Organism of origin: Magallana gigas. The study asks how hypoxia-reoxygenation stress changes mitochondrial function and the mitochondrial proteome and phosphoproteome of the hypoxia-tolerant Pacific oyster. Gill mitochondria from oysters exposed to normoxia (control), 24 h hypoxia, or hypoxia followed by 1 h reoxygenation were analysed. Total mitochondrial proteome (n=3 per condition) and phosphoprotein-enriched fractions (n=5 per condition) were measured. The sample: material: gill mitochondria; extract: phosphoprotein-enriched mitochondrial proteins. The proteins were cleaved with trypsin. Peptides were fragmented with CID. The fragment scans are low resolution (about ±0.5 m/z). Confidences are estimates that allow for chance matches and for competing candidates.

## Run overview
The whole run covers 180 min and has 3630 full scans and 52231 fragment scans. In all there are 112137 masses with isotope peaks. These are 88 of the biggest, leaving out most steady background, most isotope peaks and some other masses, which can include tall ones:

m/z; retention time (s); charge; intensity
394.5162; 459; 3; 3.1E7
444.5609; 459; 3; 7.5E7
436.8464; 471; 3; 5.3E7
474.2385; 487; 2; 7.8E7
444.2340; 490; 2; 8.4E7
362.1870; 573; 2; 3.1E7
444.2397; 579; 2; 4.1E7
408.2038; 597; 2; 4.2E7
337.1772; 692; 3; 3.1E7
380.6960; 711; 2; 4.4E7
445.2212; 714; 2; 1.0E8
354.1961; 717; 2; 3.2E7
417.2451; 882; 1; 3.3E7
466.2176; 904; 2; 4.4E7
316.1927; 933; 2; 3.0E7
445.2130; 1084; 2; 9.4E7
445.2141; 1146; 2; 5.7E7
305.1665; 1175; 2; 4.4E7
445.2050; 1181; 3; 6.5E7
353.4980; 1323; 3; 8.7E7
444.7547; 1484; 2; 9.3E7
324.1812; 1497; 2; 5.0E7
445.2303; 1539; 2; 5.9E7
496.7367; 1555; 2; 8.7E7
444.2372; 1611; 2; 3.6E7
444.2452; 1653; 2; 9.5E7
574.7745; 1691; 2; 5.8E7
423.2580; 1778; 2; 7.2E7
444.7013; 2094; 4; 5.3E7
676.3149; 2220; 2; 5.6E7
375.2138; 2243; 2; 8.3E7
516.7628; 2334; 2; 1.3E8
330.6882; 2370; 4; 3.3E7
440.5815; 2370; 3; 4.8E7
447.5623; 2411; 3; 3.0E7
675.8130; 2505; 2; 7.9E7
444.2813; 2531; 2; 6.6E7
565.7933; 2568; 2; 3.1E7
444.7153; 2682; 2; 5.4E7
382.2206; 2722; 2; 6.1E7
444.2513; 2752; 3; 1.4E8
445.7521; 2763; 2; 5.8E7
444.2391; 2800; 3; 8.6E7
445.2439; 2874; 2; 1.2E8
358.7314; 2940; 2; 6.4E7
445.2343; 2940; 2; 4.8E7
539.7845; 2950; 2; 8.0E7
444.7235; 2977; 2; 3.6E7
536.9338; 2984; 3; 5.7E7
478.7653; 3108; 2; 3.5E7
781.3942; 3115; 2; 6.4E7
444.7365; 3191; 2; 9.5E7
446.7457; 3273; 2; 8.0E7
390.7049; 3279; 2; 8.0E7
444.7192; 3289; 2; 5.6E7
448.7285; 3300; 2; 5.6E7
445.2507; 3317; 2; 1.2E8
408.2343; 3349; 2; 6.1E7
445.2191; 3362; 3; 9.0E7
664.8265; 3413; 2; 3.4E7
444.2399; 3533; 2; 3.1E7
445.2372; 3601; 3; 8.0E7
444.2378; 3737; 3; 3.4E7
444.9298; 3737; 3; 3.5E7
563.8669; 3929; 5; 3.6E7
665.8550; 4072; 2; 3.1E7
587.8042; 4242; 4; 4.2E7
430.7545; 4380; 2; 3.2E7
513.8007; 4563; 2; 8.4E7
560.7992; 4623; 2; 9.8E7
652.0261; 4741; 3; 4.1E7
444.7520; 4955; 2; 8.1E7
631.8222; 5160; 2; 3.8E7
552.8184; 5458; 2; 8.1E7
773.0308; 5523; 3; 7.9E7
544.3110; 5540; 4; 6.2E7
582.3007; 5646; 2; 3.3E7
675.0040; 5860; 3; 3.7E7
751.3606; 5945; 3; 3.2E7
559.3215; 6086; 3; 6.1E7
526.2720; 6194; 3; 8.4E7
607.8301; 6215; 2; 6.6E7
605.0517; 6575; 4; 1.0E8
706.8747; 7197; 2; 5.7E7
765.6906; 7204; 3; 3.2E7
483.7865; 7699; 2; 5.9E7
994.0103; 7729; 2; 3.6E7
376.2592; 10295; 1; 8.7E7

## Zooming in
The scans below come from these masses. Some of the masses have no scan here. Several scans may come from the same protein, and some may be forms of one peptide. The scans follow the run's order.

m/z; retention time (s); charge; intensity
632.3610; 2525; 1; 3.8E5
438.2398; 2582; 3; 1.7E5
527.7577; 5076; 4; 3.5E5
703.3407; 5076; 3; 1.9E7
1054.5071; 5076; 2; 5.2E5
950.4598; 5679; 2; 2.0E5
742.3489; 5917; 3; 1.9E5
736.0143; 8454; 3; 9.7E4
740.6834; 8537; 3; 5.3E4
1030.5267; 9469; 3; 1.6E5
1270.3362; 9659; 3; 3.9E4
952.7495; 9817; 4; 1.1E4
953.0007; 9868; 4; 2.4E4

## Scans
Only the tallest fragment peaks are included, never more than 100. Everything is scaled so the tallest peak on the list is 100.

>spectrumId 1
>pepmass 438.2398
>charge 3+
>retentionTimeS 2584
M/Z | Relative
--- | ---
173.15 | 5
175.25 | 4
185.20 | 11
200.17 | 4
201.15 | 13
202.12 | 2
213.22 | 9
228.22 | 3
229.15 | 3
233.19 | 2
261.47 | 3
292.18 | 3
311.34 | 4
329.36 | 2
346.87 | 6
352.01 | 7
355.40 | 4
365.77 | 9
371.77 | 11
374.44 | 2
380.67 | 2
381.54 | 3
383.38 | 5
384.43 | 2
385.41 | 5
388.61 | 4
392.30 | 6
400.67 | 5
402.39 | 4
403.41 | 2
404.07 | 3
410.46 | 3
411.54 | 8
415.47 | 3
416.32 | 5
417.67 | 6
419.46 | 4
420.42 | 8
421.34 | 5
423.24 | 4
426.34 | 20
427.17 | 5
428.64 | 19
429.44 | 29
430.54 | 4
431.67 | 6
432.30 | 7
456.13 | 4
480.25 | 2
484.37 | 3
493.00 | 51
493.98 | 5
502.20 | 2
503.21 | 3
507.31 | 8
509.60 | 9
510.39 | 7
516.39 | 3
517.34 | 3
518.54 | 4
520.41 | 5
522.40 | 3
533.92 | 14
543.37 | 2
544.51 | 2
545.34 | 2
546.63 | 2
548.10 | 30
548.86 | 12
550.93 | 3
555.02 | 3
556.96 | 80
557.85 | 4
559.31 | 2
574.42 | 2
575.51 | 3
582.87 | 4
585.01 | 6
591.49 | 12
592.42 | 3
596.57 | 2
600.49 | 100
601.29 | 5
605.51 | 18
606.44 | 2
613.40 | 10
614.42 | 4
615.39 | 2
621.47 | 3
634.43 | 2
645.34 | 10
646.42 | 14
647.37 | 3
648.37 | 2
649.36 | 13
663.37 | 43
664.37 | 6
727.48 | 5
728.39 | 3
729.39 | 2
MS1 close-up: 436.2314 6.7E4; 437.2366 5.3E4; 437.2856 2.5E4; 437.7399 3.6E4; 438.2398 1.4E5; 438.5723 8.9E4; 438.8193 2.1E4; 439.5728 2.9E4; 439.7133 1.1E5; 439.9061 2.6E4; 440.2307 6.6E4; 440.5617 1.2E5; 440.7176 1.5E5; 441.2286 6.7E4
Ions assigned: y4 = 522.40; y8^2 = 493.00; y9^2 = 556.96; y9^3 = 371.77; y10^2 = 600.49; b2 = 201.15; y10-H2O^2 = 591.49
Proposed peptide: ISQYEAVHPIR
Probability: 98%
Could also be: nothing close

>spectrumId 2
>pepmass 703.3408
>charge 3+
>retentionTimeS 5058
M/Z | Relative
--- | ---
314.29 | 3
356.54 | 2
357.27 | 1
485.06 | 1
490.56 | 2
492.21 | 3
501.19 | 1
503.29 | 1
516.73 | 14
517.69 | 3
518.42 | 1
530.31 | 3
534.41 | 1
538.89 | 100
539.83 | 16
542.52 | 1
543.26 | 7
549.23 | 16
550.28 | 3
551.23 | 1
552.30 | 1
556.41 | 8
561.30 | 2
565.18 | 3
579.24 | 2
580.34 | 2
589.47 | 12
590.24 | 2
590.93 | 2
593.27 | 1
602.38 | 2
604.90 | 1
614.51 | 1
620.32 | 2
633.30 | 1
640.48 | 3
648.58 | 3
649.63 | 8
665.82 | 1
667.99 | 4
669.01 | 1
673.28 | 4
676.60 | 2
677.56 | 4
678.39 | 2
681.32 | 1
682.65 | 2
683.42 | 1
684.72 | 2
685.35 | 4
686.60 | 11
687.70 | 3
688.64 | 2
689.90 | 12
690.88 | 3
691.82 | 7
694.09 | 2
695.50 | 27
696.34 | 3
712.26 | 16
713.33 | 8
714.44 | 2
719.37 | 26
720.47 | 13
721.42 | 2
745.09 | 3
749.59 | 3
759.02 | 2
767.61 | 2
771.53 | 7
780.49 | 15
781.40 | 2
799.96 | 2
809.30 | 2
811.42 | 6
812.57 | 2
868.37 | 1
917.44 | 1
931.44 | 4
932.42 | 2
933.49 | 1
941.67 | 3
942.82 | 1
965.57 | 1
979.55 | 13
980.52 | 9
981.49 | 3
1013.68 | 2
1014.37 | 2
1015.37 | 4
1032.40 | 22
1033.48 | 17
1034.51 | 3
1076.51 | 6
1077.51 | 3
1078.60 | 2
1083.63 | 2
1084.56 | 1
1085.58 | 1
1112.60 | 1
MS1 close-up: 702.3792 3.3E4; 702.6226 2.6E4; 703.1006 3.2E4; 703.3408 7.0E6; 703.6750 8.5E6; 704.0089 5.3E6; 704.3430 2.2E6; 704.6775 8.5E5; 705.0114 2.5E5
Ions assigned: y4 = 492.21; y5 = 549.23; y6 = 712.26; y7 = 811.42; y9 = 979.55; y10 = 1076.51; y10^2 = 538.89; y11^2 = 589.47; y13^2 = 695.50; y14^2 = 745.09; b6 = 719.37; b8 = 931.44; b9 = 1032.40; b9^2 = 516.73; b14^2 = 780.49; b13-H2O^2 = 689.90; y5+i = 550.28; y6+i = 713.33; b6+i = 720.47; y7+i = 812.57; b8+i = 932.42; y9+i = 980.52; b9+i = 1033.48; y10+i = 1077.51
Proposed peptide: AHFTYVPDTPPAVYGDTTR
Probability: 99%
Could also be: nothing close

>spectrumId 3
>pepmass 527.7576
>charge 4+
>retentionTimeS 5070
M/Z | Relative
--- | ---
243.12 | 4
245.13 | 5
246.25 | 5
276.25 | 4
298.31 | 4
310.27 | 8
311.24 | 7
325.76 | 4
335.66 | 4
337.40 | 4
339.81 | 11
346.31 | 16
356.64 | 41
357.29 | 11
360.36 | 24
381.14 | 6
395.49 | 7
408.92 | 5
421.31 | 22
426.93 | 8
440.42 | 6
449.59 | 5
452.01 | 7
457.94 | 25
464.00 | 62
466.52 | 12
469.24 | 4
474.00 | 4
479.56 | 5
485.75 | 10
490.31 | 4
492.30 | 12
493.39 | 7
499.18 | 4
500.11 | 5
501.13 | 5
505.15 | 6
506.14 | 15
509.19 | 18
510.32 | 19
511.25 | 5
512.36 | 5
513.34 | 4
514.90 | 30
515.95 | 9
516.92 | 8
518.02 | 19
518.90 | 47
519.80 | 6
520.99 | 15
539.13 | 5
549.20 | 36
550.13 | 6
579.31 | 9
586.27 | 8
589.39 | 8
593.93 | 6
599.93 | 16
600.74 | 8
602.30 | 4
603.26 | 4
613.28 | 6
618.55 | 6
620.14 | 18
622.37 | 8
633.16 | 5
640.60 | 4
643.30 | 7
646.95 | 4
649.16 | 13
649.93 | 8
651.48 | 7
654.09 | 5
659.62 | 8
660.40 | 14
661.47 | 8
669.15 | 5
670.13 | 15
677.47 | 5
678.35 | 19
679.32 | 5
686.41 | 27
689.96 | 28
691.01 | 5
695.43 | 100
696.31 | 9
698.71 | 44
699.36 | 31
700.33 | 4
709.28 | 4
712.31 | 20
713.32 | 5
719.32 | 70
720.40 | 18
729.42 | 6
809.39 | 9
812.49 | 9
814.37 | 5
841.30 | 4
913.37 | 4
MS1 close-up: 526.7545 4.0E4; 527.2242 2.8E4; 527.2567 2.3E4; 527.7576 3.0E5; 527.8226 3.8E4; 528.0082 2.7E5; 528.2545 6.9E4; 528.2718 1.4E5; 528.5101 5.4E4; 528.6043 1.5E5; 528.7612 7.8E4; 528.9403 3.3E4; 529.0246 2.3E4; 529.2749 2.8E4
The same neutral mass as scan 2, at another charge and at about the same time. Recurring here: scan 2's b6, y4, y5, y6 and y13^2.
Ions assigned: y4 = 492.30; y5 = 549.20; y6 = 712.31; y6^2 = 356.64; y13^2 = 695.43; b5 = 620.14; b6 = 719.32; b6^2 = 360.36; b12^2 = 649.16; b13^2 = 698.71; y13-H2O^2 = 686.41; b8-H2O = 913.37; b13-H2O^2 = 689.96; y5+i = 550.13; y6+i = 713.32; b6+i = 720.40
Proposed peptide: AHFTYVPDTPPAVYGDTTR
Probability: 99%
Could also be: nothing close

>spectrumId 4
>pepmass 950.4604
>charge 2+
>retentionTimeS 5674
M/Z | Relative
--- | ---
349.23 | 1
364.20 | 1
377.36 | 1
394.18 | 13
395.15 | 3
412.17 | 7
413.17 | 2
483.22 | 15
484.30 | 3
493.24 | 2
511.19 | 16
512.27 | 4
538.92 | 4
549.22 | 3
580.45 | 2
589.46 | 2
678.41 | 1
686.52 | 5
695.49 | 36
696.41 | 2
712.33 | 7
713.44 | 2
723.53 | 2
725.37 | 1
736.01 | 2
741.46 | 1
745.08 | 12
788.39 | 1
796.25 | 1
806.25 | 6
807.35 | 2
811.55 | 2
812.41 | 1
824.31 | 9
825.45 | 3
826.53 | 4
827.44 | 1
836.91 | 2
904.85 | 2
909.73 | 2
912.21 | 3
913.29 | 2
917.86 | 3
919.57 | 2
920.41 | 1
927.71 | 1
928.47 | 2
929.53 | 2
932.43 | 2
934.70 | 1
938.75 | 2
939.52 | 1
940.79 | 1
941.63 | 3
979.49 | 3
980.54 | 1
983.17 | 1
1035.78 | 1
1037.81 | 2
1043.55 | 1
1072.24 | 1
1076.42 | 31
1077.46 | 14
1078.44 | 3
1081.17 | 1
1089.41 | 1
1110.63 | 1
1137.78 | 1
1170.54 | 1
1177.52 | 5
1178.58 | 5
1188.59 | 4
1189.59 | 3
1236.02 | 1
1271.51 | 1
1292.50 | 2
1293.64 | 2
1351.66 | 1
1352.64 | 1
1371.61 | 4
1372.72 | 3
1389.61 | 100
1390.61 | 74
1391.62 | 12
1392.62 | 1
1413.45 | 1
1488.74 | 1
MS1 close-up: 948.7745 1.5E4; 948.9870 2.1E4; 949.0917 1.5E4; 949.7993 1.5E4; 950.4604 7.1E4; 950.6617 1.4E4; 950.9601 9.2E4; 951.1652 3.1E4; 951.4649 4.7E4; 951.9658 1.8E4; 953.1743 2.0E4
Relative to scan 2, this peptide measures about 208.09 Da lighter. Shared peaks include that scan's y5, y6, y9, y10, y10^2, y13^2 and y14^2. Shifted by that mass: scan 2's b6 to 511.19 (b4 here), b9 to 824.31 (b7 here).
Ions assigned: y5 = 549.22; y6 = 712.33; y9 = 979.49; y10 = 1076.42; y10^2 = 538.92; y11 = 1177.52; y12 = 1292.50; y13 = 1389.61; y13^2 = 695.49; y14^2 = 745.08; y15^2 = 826.53; b3 = 412.17; b4 = 511.19; b7 = 824.31; b11 = 1188.59; y13-H2O = 1371.61; b3-H2O = 394.18; b4-H2O = 493.24; b7-H2O = 806.25; a4 = 483.22; parent-H2O^2 = 941.63; b3+i = 413.17; b4+i = 512.27; y6+i = 713.44; b7-H2O+i = 807.35; b7+i = 825.45; y9+i = 980.54; y10+i = 1077.46; y11+i = 1178.58; b11+i = 1189.59; y12+i = 1293.64; y13-H2O+i = 1372.72; y13+i = 1390.61
Proposed peptide: FTYVPDTPPAVYGDTTR
Probability: 99%
Could also be: nothing close

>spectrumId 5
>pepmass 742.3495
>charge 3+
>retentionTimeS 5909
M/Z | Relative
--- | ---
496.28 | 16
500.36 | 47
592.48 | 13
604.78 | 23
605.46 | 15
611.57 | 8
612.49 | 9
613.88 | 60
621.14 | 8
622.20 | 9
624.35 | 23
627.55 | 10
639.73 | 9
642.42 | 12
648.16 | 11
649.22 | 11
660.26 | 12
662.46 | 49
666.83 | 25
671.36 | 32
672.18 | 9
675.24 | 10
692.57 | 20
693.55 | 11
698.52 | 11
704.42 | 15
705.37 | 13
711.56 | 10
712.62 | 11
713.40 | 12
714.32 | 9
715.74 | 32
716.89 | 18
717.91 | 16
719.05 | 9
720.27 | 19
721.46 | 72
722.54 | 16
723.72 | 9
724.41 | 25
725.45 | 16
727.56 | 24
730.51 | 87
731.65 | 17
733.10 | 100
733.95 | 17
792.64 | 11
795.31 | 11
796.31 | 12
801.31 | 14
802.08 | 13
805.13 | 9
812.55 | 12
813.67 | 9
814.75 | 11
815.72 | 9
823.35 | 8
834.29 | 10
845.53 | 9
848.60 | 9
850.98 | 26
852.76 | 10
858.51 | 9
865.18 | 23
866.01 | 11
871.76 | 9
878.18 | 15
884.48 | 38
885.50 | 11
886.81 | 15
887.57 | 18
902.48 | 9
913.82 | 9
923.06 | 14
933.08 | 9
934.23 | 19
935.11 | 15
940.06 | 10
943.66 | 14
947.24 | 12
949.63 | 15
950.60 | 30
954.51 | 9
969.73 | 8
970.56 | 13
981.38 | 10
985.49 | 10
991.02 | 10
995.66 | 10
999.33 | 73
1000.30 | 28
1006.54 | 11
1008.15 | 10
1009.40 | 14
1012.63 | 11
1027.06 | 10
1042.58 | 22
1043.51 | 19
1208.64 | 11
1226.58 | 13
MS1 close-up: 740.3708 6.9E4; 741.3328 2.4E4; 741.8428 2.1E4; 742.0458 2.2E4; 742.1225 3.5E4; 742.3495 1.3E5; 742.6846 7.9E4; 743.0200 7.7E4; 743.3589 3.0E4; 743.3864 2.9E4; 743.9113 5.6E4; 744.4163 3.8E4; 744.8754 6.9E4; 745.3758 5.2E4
Ions assigned: y4 = 496.28; y5 = 624.35; y8 = 985.49; y9 = 1042.58; y11 = 1226.58; y11^2 = 613.88; y16^2 = 943.66; b8 = 999.33; b8^2 = 500.36; b10^2 = 592.48; b12-H2O^2 or y12-H2O^2 = 662.46; y12^2 or b12^2 = 671.36; y7 or b7 = 884.48; b8+i = 1000.30
Proposed peptide: (cam)-GPQLYHMDPSGTFIQYDAK
Probability: 60%
Could also be: nothing close

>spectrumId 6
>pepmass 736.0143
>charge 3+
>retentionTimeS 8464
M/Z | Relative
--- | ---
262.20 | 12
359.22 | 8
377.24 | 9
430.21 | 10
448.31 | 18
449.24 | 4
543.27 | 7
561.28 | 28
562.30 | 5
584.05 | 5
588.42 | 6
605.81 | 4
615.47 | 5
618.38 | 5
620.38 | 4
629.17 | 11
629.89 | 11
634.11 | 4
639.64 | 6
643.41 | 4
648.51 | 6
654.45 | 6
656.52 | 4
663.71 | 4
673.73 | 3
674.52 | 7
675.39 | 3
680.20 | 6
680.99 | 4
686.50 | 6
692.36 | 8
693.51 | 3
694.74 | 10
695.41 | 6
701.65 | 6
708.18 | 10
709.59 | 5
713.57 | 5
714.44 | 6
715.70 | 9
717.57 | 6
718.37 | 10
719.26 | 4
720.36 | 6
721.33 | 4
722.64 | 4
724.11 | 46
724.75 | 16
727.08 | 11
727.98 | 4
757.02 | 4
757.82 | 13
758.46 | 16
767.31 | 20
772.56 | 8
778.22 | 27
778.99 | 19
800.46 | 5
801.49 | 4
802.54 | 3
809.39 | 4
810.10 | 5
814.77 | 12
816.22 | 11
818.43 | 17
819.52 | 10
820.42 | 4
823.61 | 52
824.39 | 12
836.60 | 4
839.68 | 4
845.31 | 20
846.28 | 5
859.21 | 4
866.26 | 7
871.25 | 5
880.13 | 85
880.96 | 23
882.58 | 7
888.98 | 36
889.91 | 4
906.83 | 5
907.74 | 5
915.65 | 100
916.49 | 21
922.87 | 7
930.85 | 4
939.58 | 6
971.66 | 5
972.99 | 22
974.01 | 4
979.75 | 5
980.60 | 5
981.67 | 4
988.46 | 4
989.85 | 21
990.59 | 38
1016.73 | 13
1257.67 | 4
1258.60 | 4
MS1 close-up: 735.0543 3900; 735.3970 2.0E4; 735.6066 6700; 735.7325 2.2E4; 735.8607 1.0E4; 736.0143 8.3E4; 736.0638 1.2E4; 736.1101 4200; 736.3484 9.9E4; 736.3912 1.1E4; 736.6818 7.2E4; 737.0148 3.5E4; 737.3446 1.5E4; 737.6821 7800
Ions assigned: y2 = 262.20; y3 = 377.24; y4 = 448.31; y5 = 561.28; y8 = 818.43; y18^2 = 980.60; b11 = 1257.67; b11^2 = 629.17; b12^2 = 694.74; b14^2 = 767.31; b15^2 = 823.61; b16^2 = 880.13; b17^2 = 915.65; b18^2 = 972.99; b19^2 = 1016.73; y4-H2O = 430.21; y5-H2O = 543.27; b14-H2O^2 = 757.82; y4+i = 449.24; y5+i = 562.30; y8+i = 819.52; b11+i = 1258.60
Proposed peptide: VFEVDDHIAC(cam)AMSGLIADSR
Probability: 99%
Could also be: nothing close

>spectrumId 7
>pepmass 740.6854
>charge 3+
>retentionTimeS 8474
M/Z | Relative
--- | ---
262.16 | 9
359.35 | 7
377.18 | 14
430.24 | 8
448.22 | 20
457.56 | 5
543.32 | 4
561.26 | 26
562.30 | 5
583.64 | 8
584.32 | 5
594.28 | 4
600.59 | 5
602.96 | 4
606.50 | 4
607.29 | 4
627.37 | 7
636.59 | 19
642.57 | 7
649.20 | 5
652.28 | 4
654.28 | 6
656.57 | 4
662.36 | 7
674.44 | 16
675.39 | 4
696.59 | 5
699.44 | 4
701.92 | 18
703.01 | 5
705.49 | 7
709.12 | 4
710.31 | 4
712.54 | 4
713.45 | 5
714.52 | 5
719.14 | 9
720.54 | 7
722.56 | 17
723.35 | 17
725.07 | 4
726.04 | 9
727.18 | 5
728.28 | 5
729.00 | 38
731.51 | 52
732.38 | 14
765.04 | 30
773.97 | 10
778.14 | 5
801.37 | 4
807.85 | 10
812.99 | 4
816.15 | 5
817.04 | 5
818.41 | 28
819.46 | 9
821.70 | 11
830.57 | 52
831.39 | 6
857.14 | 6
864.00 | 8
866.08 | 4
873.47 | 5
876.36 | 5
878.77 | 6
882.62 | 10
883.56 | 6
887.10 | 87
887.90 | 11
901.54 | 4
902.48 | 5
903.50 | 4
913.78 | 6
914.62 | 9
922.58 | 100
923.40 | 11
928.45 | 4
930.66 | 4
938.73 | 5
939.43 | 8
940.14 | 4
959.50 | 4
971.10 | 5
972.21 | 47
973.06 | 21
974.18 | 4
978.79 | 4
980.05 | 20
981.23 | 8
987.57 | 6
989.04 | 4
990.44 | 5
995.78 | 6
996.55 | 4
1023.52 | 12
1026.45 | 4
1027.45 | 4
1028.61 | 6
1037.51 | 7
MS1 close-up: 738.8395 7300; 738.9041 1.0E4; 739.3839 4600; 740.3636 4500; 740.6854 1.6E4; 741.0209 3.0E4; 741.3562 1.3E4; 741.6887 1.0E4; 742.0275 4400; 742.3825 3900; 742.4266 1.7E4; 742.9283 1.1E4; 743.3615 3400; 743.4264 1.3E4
Ions assigned: none
Proposed peptide: no reliable match

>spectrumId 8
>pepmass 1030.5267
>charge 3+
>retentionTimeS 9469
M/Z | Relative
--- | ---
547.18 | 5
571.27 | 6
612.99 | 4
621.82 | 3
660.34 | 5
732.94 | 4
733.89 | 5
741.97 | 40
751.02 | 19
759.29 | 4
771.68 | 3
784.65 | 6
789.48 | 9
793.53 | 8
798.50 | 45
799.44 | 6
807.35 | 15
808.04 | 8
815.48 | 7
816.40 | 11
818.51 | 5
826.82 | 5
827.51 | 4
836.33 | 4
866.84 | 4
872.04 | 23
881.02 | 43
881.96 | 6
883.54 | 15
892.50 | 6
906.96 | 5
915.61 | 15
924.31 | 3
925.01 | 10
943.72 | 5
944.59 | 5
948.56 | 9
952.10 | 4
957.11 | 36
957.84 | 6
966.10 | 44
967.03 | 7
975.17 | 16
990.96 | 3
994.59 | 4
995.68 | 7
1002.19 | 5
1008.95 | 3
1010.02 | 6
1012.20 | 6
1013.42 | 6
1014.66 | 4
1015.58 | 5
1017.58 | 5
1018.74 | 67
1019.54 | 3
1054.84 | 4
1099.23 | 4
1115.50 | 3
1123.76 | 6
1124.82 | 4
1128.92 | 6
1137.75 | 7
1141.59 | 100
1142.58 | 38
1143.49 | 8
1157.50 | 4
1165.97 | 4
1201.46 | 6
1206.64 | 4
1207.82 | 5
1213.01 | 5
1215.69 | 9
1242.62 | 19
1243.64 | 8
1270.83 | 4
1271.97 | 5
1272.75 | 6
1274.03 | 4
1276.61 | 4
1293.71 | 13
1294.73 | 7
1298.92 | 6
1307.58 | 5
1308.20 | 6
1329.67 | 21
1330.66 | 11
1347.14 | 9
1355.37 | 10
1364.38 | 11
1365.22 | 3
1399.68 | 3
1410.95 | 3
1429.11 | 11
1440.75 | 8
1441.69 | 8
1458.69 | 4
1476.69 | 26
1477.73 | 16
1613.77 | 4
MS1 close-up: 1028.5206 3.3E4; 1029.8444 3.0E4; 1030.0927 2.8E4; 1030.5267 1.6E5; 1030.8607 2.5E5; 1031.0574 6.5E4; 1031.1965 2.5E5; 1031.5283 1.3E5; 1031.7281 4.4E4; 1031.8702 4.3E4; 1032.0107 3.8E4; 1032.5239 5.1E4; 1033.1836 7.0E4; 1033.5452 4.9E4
Ions assigned: y5 = 547.18; y6 = 660.34; y8 = 816.40; y11 = 1141.59; y12 = 1242.62; y13 = 1329.67; y14 = 1476.69; b11 = 1157.50; b13 = 1399.68; b14^2 = 751.02; b15 = 1613.77; b15^2 = 807.35; b16^2 = 881.02; b18^2 = 975.17; b23^2 = 1215.69; b25^2 = 1307.58; b26^2 = 1364.38; b27^2 = 1429.11; b14-H2O^2 = 741.97; b16-H2O^2 = 872.04; b17-H2O^2 = 915.61; b18-H2O^2 = 966.10; b26-H2O^2 = 1355.37; y11+i = 1142.58; y12+i = 1243.64; y13+i = 1330.66; y14+i = 1477.73
Proposed peptide: AGATNEESLHFLETIFSTPDLGVLALESK
Probability: 99%
Could also be: nothing close

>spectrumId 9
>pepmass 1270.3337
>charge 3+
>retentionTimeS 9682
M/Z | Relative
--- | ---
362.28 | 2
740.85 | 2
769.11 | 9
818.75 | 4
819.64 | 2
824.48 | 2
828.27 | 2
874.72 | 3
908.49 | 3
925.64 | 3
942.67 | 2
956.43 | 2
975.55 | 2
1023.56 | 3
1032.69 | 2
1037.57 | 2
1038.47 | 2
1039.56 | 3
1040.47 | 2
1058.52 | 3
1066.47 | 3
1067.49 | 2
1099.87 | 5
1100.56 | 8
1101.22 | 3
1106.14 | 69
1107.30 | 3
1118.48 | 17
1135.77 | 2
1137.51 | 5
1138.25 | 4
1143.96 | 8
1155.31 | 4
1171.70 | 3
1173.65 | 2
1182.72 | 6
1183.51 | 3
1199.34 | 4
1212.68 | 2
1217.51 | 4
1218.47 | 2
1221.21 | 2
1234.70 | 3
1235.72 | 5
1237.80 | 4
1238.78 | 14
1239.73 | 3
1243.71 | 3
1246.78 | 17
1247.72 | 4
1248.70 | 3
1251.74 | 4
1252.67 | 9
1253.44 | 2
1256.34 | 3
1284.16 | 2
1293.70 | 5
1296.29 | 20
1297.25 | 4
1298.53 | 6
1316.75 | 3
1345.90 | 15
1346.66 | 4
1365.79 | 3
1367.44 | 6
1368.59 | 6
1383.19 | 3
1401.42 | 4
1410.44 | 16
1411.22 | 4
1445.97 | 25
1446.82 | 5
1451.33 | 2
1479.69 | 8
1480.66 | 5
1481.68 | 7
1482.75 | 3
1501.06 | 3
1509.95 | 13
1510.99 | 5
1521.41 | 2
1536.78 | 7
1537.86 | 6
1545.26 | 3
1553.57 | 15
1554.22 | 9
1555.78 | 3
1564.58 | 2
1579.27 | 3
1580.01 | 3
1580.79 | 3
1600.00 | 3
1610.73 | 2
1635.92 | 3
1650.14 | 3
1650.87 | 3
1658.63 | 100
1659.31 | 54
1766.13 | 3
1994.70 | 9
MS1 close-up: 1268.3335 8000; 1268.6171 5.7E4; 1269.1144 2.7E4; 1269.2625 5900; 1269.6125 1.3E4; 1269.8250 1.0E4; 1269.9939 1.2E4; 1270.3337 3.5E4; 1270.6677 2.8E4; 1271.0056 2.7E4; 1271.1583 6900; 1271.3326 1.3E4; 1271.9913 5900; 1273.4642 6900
Ions assigned: y8 = 908.49; y10 = 1135.77; y12 = 1293.70; y13 = 1479.69; y14 = 1536.78; y14^2 = 769.11; y15 = 1635.92; y17^2 = 925.64; y19^2 = 1032.69; y22^2 = 1182.72; y23^2 = 1246.78; y24^2 = 1296.29; y25^2 = 1345.90; y26^2 = 1410.44; y27^2 = 1445.97; y28^2 = 1509.95; y29^2 = 1553.57; y31^2 = 1658.63; y31^3 = 1106.14; b10 = 1118.48; b11 = 1217.51; b12 = 1316.75; b10-H2O = 1100.56; b14-H2O = 1555.78; b11+i = 1218.47; y13+i = 1480.66; y14+i = 1537.86
Proposed peptide: DYTLPLSQAEVVQEGNDVTLVGWGTQVHVLLEVAK via the M+1 peak
Probability: 90%
Could also be: nothing close

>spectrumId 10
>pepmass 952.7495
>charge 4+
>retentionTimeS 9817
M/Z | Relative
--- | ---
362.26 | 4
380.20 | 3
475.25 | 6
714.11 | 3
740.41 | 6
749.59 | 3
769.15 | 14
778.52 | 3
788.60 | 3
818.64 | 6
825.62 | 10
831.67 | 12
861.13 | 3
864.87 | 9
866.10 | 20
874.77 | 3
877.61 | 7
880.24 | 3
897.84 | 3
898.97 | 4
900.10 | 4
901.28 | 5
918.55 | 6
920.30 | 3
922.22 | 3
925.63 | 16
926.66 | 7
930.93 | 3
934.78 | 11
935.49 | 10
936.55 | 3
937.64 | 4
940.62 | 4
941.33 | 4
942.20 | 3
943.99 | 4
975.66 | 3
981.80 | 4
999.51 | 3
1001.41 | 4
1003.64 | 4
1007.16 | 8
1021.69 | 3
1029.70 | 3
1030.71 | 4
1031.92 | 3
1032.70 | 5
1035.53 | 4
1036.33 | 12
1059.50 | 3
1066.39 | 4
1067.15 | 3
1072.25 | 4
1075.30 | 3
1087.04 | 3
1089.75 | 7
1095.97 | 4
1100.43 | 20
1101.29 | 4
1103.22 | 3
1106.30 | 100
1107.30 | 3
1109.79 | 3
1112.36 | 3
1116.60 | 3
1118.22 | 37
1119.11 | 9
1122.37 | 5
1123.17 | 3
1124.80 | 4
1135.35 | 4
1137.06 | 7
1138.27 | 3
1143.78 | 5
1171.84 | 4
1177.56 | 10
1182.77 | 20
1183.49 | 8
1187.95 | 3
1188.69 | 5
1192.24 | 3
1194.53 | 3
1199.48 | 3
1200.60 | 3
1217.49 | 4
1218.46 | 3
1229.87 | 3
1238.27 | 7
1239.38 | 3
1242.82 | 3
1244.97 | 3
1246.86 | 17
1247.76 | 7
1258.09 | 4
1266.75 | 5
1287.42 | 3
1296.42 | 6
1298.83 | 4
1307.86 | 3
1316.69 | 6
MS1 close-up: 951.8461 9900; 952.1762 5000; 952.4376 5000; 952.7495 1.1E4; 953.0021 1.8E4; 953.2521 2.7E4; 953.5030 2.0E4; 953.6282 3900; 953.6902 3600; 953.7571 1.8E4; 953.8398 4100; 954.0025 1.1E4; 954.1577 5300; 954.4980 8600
Ions assigned: y14^2 = 769.15; y17^2 = 925.63; y21^2 = 1118.22; y22^2 = 1182.77; y23^2 = 1246.86; y23^3 = 831.67; y24^3 = 864.87; y29^3 = 1036.33; y31^3 = 1106.30; y33^3 = 1177.56; b3 = 380.20; b8 = 918.55; b12 = 1316.69; y23-H2O^3 = 825.62; b10-H2O = 1100.43; b10-H2O+i = 1101.29
Proposed peptide: DYTLPLSQAEVVQEGNDVTLVGWGTQVHVLLEVAK
Probability: 99%
Could also be: nothing close

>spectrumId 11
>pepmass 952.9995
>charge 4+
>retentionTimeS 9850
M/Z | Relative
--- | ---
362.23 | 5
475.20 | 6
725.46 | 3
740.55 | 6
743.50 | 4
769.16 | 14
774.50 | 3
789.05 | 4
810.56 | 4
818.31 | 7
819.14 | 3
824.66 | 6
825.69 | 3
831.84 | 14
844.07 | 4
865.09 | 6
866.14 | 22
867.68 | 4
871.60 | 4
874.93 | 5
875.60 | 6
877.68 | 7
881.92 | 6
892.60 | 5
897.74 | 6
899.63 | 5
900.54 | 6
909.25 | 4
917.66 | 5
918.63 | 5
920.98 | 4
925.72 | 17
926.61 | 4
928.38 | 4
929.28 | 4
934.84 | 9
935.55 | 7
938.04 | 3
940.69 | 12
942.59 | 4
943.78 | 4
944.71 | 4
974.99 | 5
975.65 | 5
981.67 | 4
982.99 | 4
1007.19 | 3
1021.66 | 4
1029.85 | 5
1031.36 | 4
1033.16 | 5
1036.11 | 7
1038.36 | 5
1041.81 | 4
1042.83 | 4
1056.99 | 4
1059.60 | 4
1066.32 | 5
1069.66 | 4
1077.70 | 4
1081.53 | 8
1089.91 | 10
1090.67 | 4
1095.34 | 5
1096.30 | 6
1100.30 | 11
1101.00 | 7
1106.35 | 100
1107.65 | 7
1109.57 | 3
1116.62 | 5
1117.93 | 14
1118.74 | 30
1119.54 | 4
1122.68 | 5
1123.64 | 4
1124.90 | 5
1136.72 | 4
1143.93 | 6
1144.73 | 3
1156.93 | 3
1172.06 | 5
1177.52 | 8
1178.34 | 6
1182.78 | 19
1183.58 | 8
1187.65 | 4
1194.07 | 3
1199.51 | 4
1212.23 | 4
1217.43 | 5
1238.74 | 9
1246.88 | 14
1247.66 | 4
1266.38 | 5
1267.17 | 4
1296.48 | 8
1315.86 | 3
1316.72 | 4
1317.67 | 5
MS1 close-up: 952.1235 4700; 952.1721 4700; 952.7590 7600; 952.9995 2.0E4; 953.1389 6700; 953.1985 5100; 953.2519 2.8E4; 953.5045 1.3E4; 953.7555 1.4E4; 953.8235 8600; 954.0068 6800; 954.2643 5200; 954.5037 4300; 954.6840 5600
Ions assigned: y14^2 = 769.16; y17^2 = 925.72; y20^2 = 1089.91; y21^2 = 1117.93; y22^2 = 1182.78; y23^2 = 1246.88; y23^3 = 831.84; y26^3 = 940.69; y31^3 = 1106.35; y33^3 = 1177.52; b12 = 1316.72
Proposed peptide: DYTLPLSQAEVVQEGNDVTLVGWGTQVHVLLEVAK via the M+1 peak
Probability: 85%
Could also be: nothing close

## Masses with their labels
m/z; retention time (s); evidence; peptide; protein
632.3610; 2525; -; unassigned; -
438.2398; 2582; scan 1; ISQYEAVHPIR; Malonyl-CoA decarboxylase, mitochondrial (A0A8W8J6I6)
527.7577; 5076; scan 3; AHFTYVPDTPPAVYGDTTR; 2-oxoisovalerate dehydrogenase subunit beta, mitochondrial (K1QL54)
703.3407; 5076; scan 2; AHFTYVPDTPPAVYGDTTR; 2-oxoisovalerate dehydrogenase subunit beta, mitochondrial (K1QL54)
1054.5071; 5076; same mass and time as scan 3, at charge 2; AHFTYVPDTPPAVYGDTTR; 2-oxoisovalerate dehydrogenase subunit beta, mitochondrial (K1QL54)
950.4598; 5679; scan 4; FTYVPDTPPAVYGDTTR; 2-oxoisovalerate dehydrogenase subunit beta, mitochondrial (K1QL54)
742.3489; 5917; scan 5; (cam)-GPQLYHMDPSGTFIQYDAK (uncertain); Proteasome subunit alpha type (A0A8W8LRN8), if the peptide is right
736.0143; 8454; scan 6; VFEVDDHIAC(cam)AMSGLIADSR; Proteasome subunit alpha type (A0A8W8LRN8)
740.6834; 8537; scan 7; unassigned; -
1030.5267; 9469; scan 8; AGATNEESLHFLETIFSTPDLGVLALESK; Malonyl-CoA decarboxylase, mitochondrial (A0A8W8J6I6)
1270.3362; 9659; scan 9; DYTLPLSQAEVVQEGNDVTLVGWGTQVHVLLEVAK via the M+1 peak; a variant or close relative of 2-oxoisovalerate dehydrogenase subunit beta, mitochondrial (K1QL54)
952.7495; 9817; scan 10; DYTLPLSQAEVVQEGNDVTLVGWGTQVHVLLEVAK; a variant or close relative of 2-oxoisovalerate dehydrogenase subunit beta, mitochondrial (K1QL54)
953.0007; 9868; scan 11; DYTLPLSQAEVVQEGNDVTLVGWGTQVHVLLEVAK via the M+1 peak; a variant or close relative of 2-oxoisovalerate dehydrogenase subunit beta, mitochondrial (K1QL54)

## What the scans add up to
- Scans 1 and 8: 2 peptides of Malonyl-CoA decarboxylase, mitochondrial (A0A8W8J6I6, Magallana gigas). These scans cover residues 41-69 and 213-223 of its 513 residues.
- Scans 2, 3, 4, 9, 10 and 11: 3 peptides of 2-oxoisovalerate dehydrogenase subunit beta, mitochondrial (CGI_10011089, K1QL54, Magallana gigas) or of its close relatives.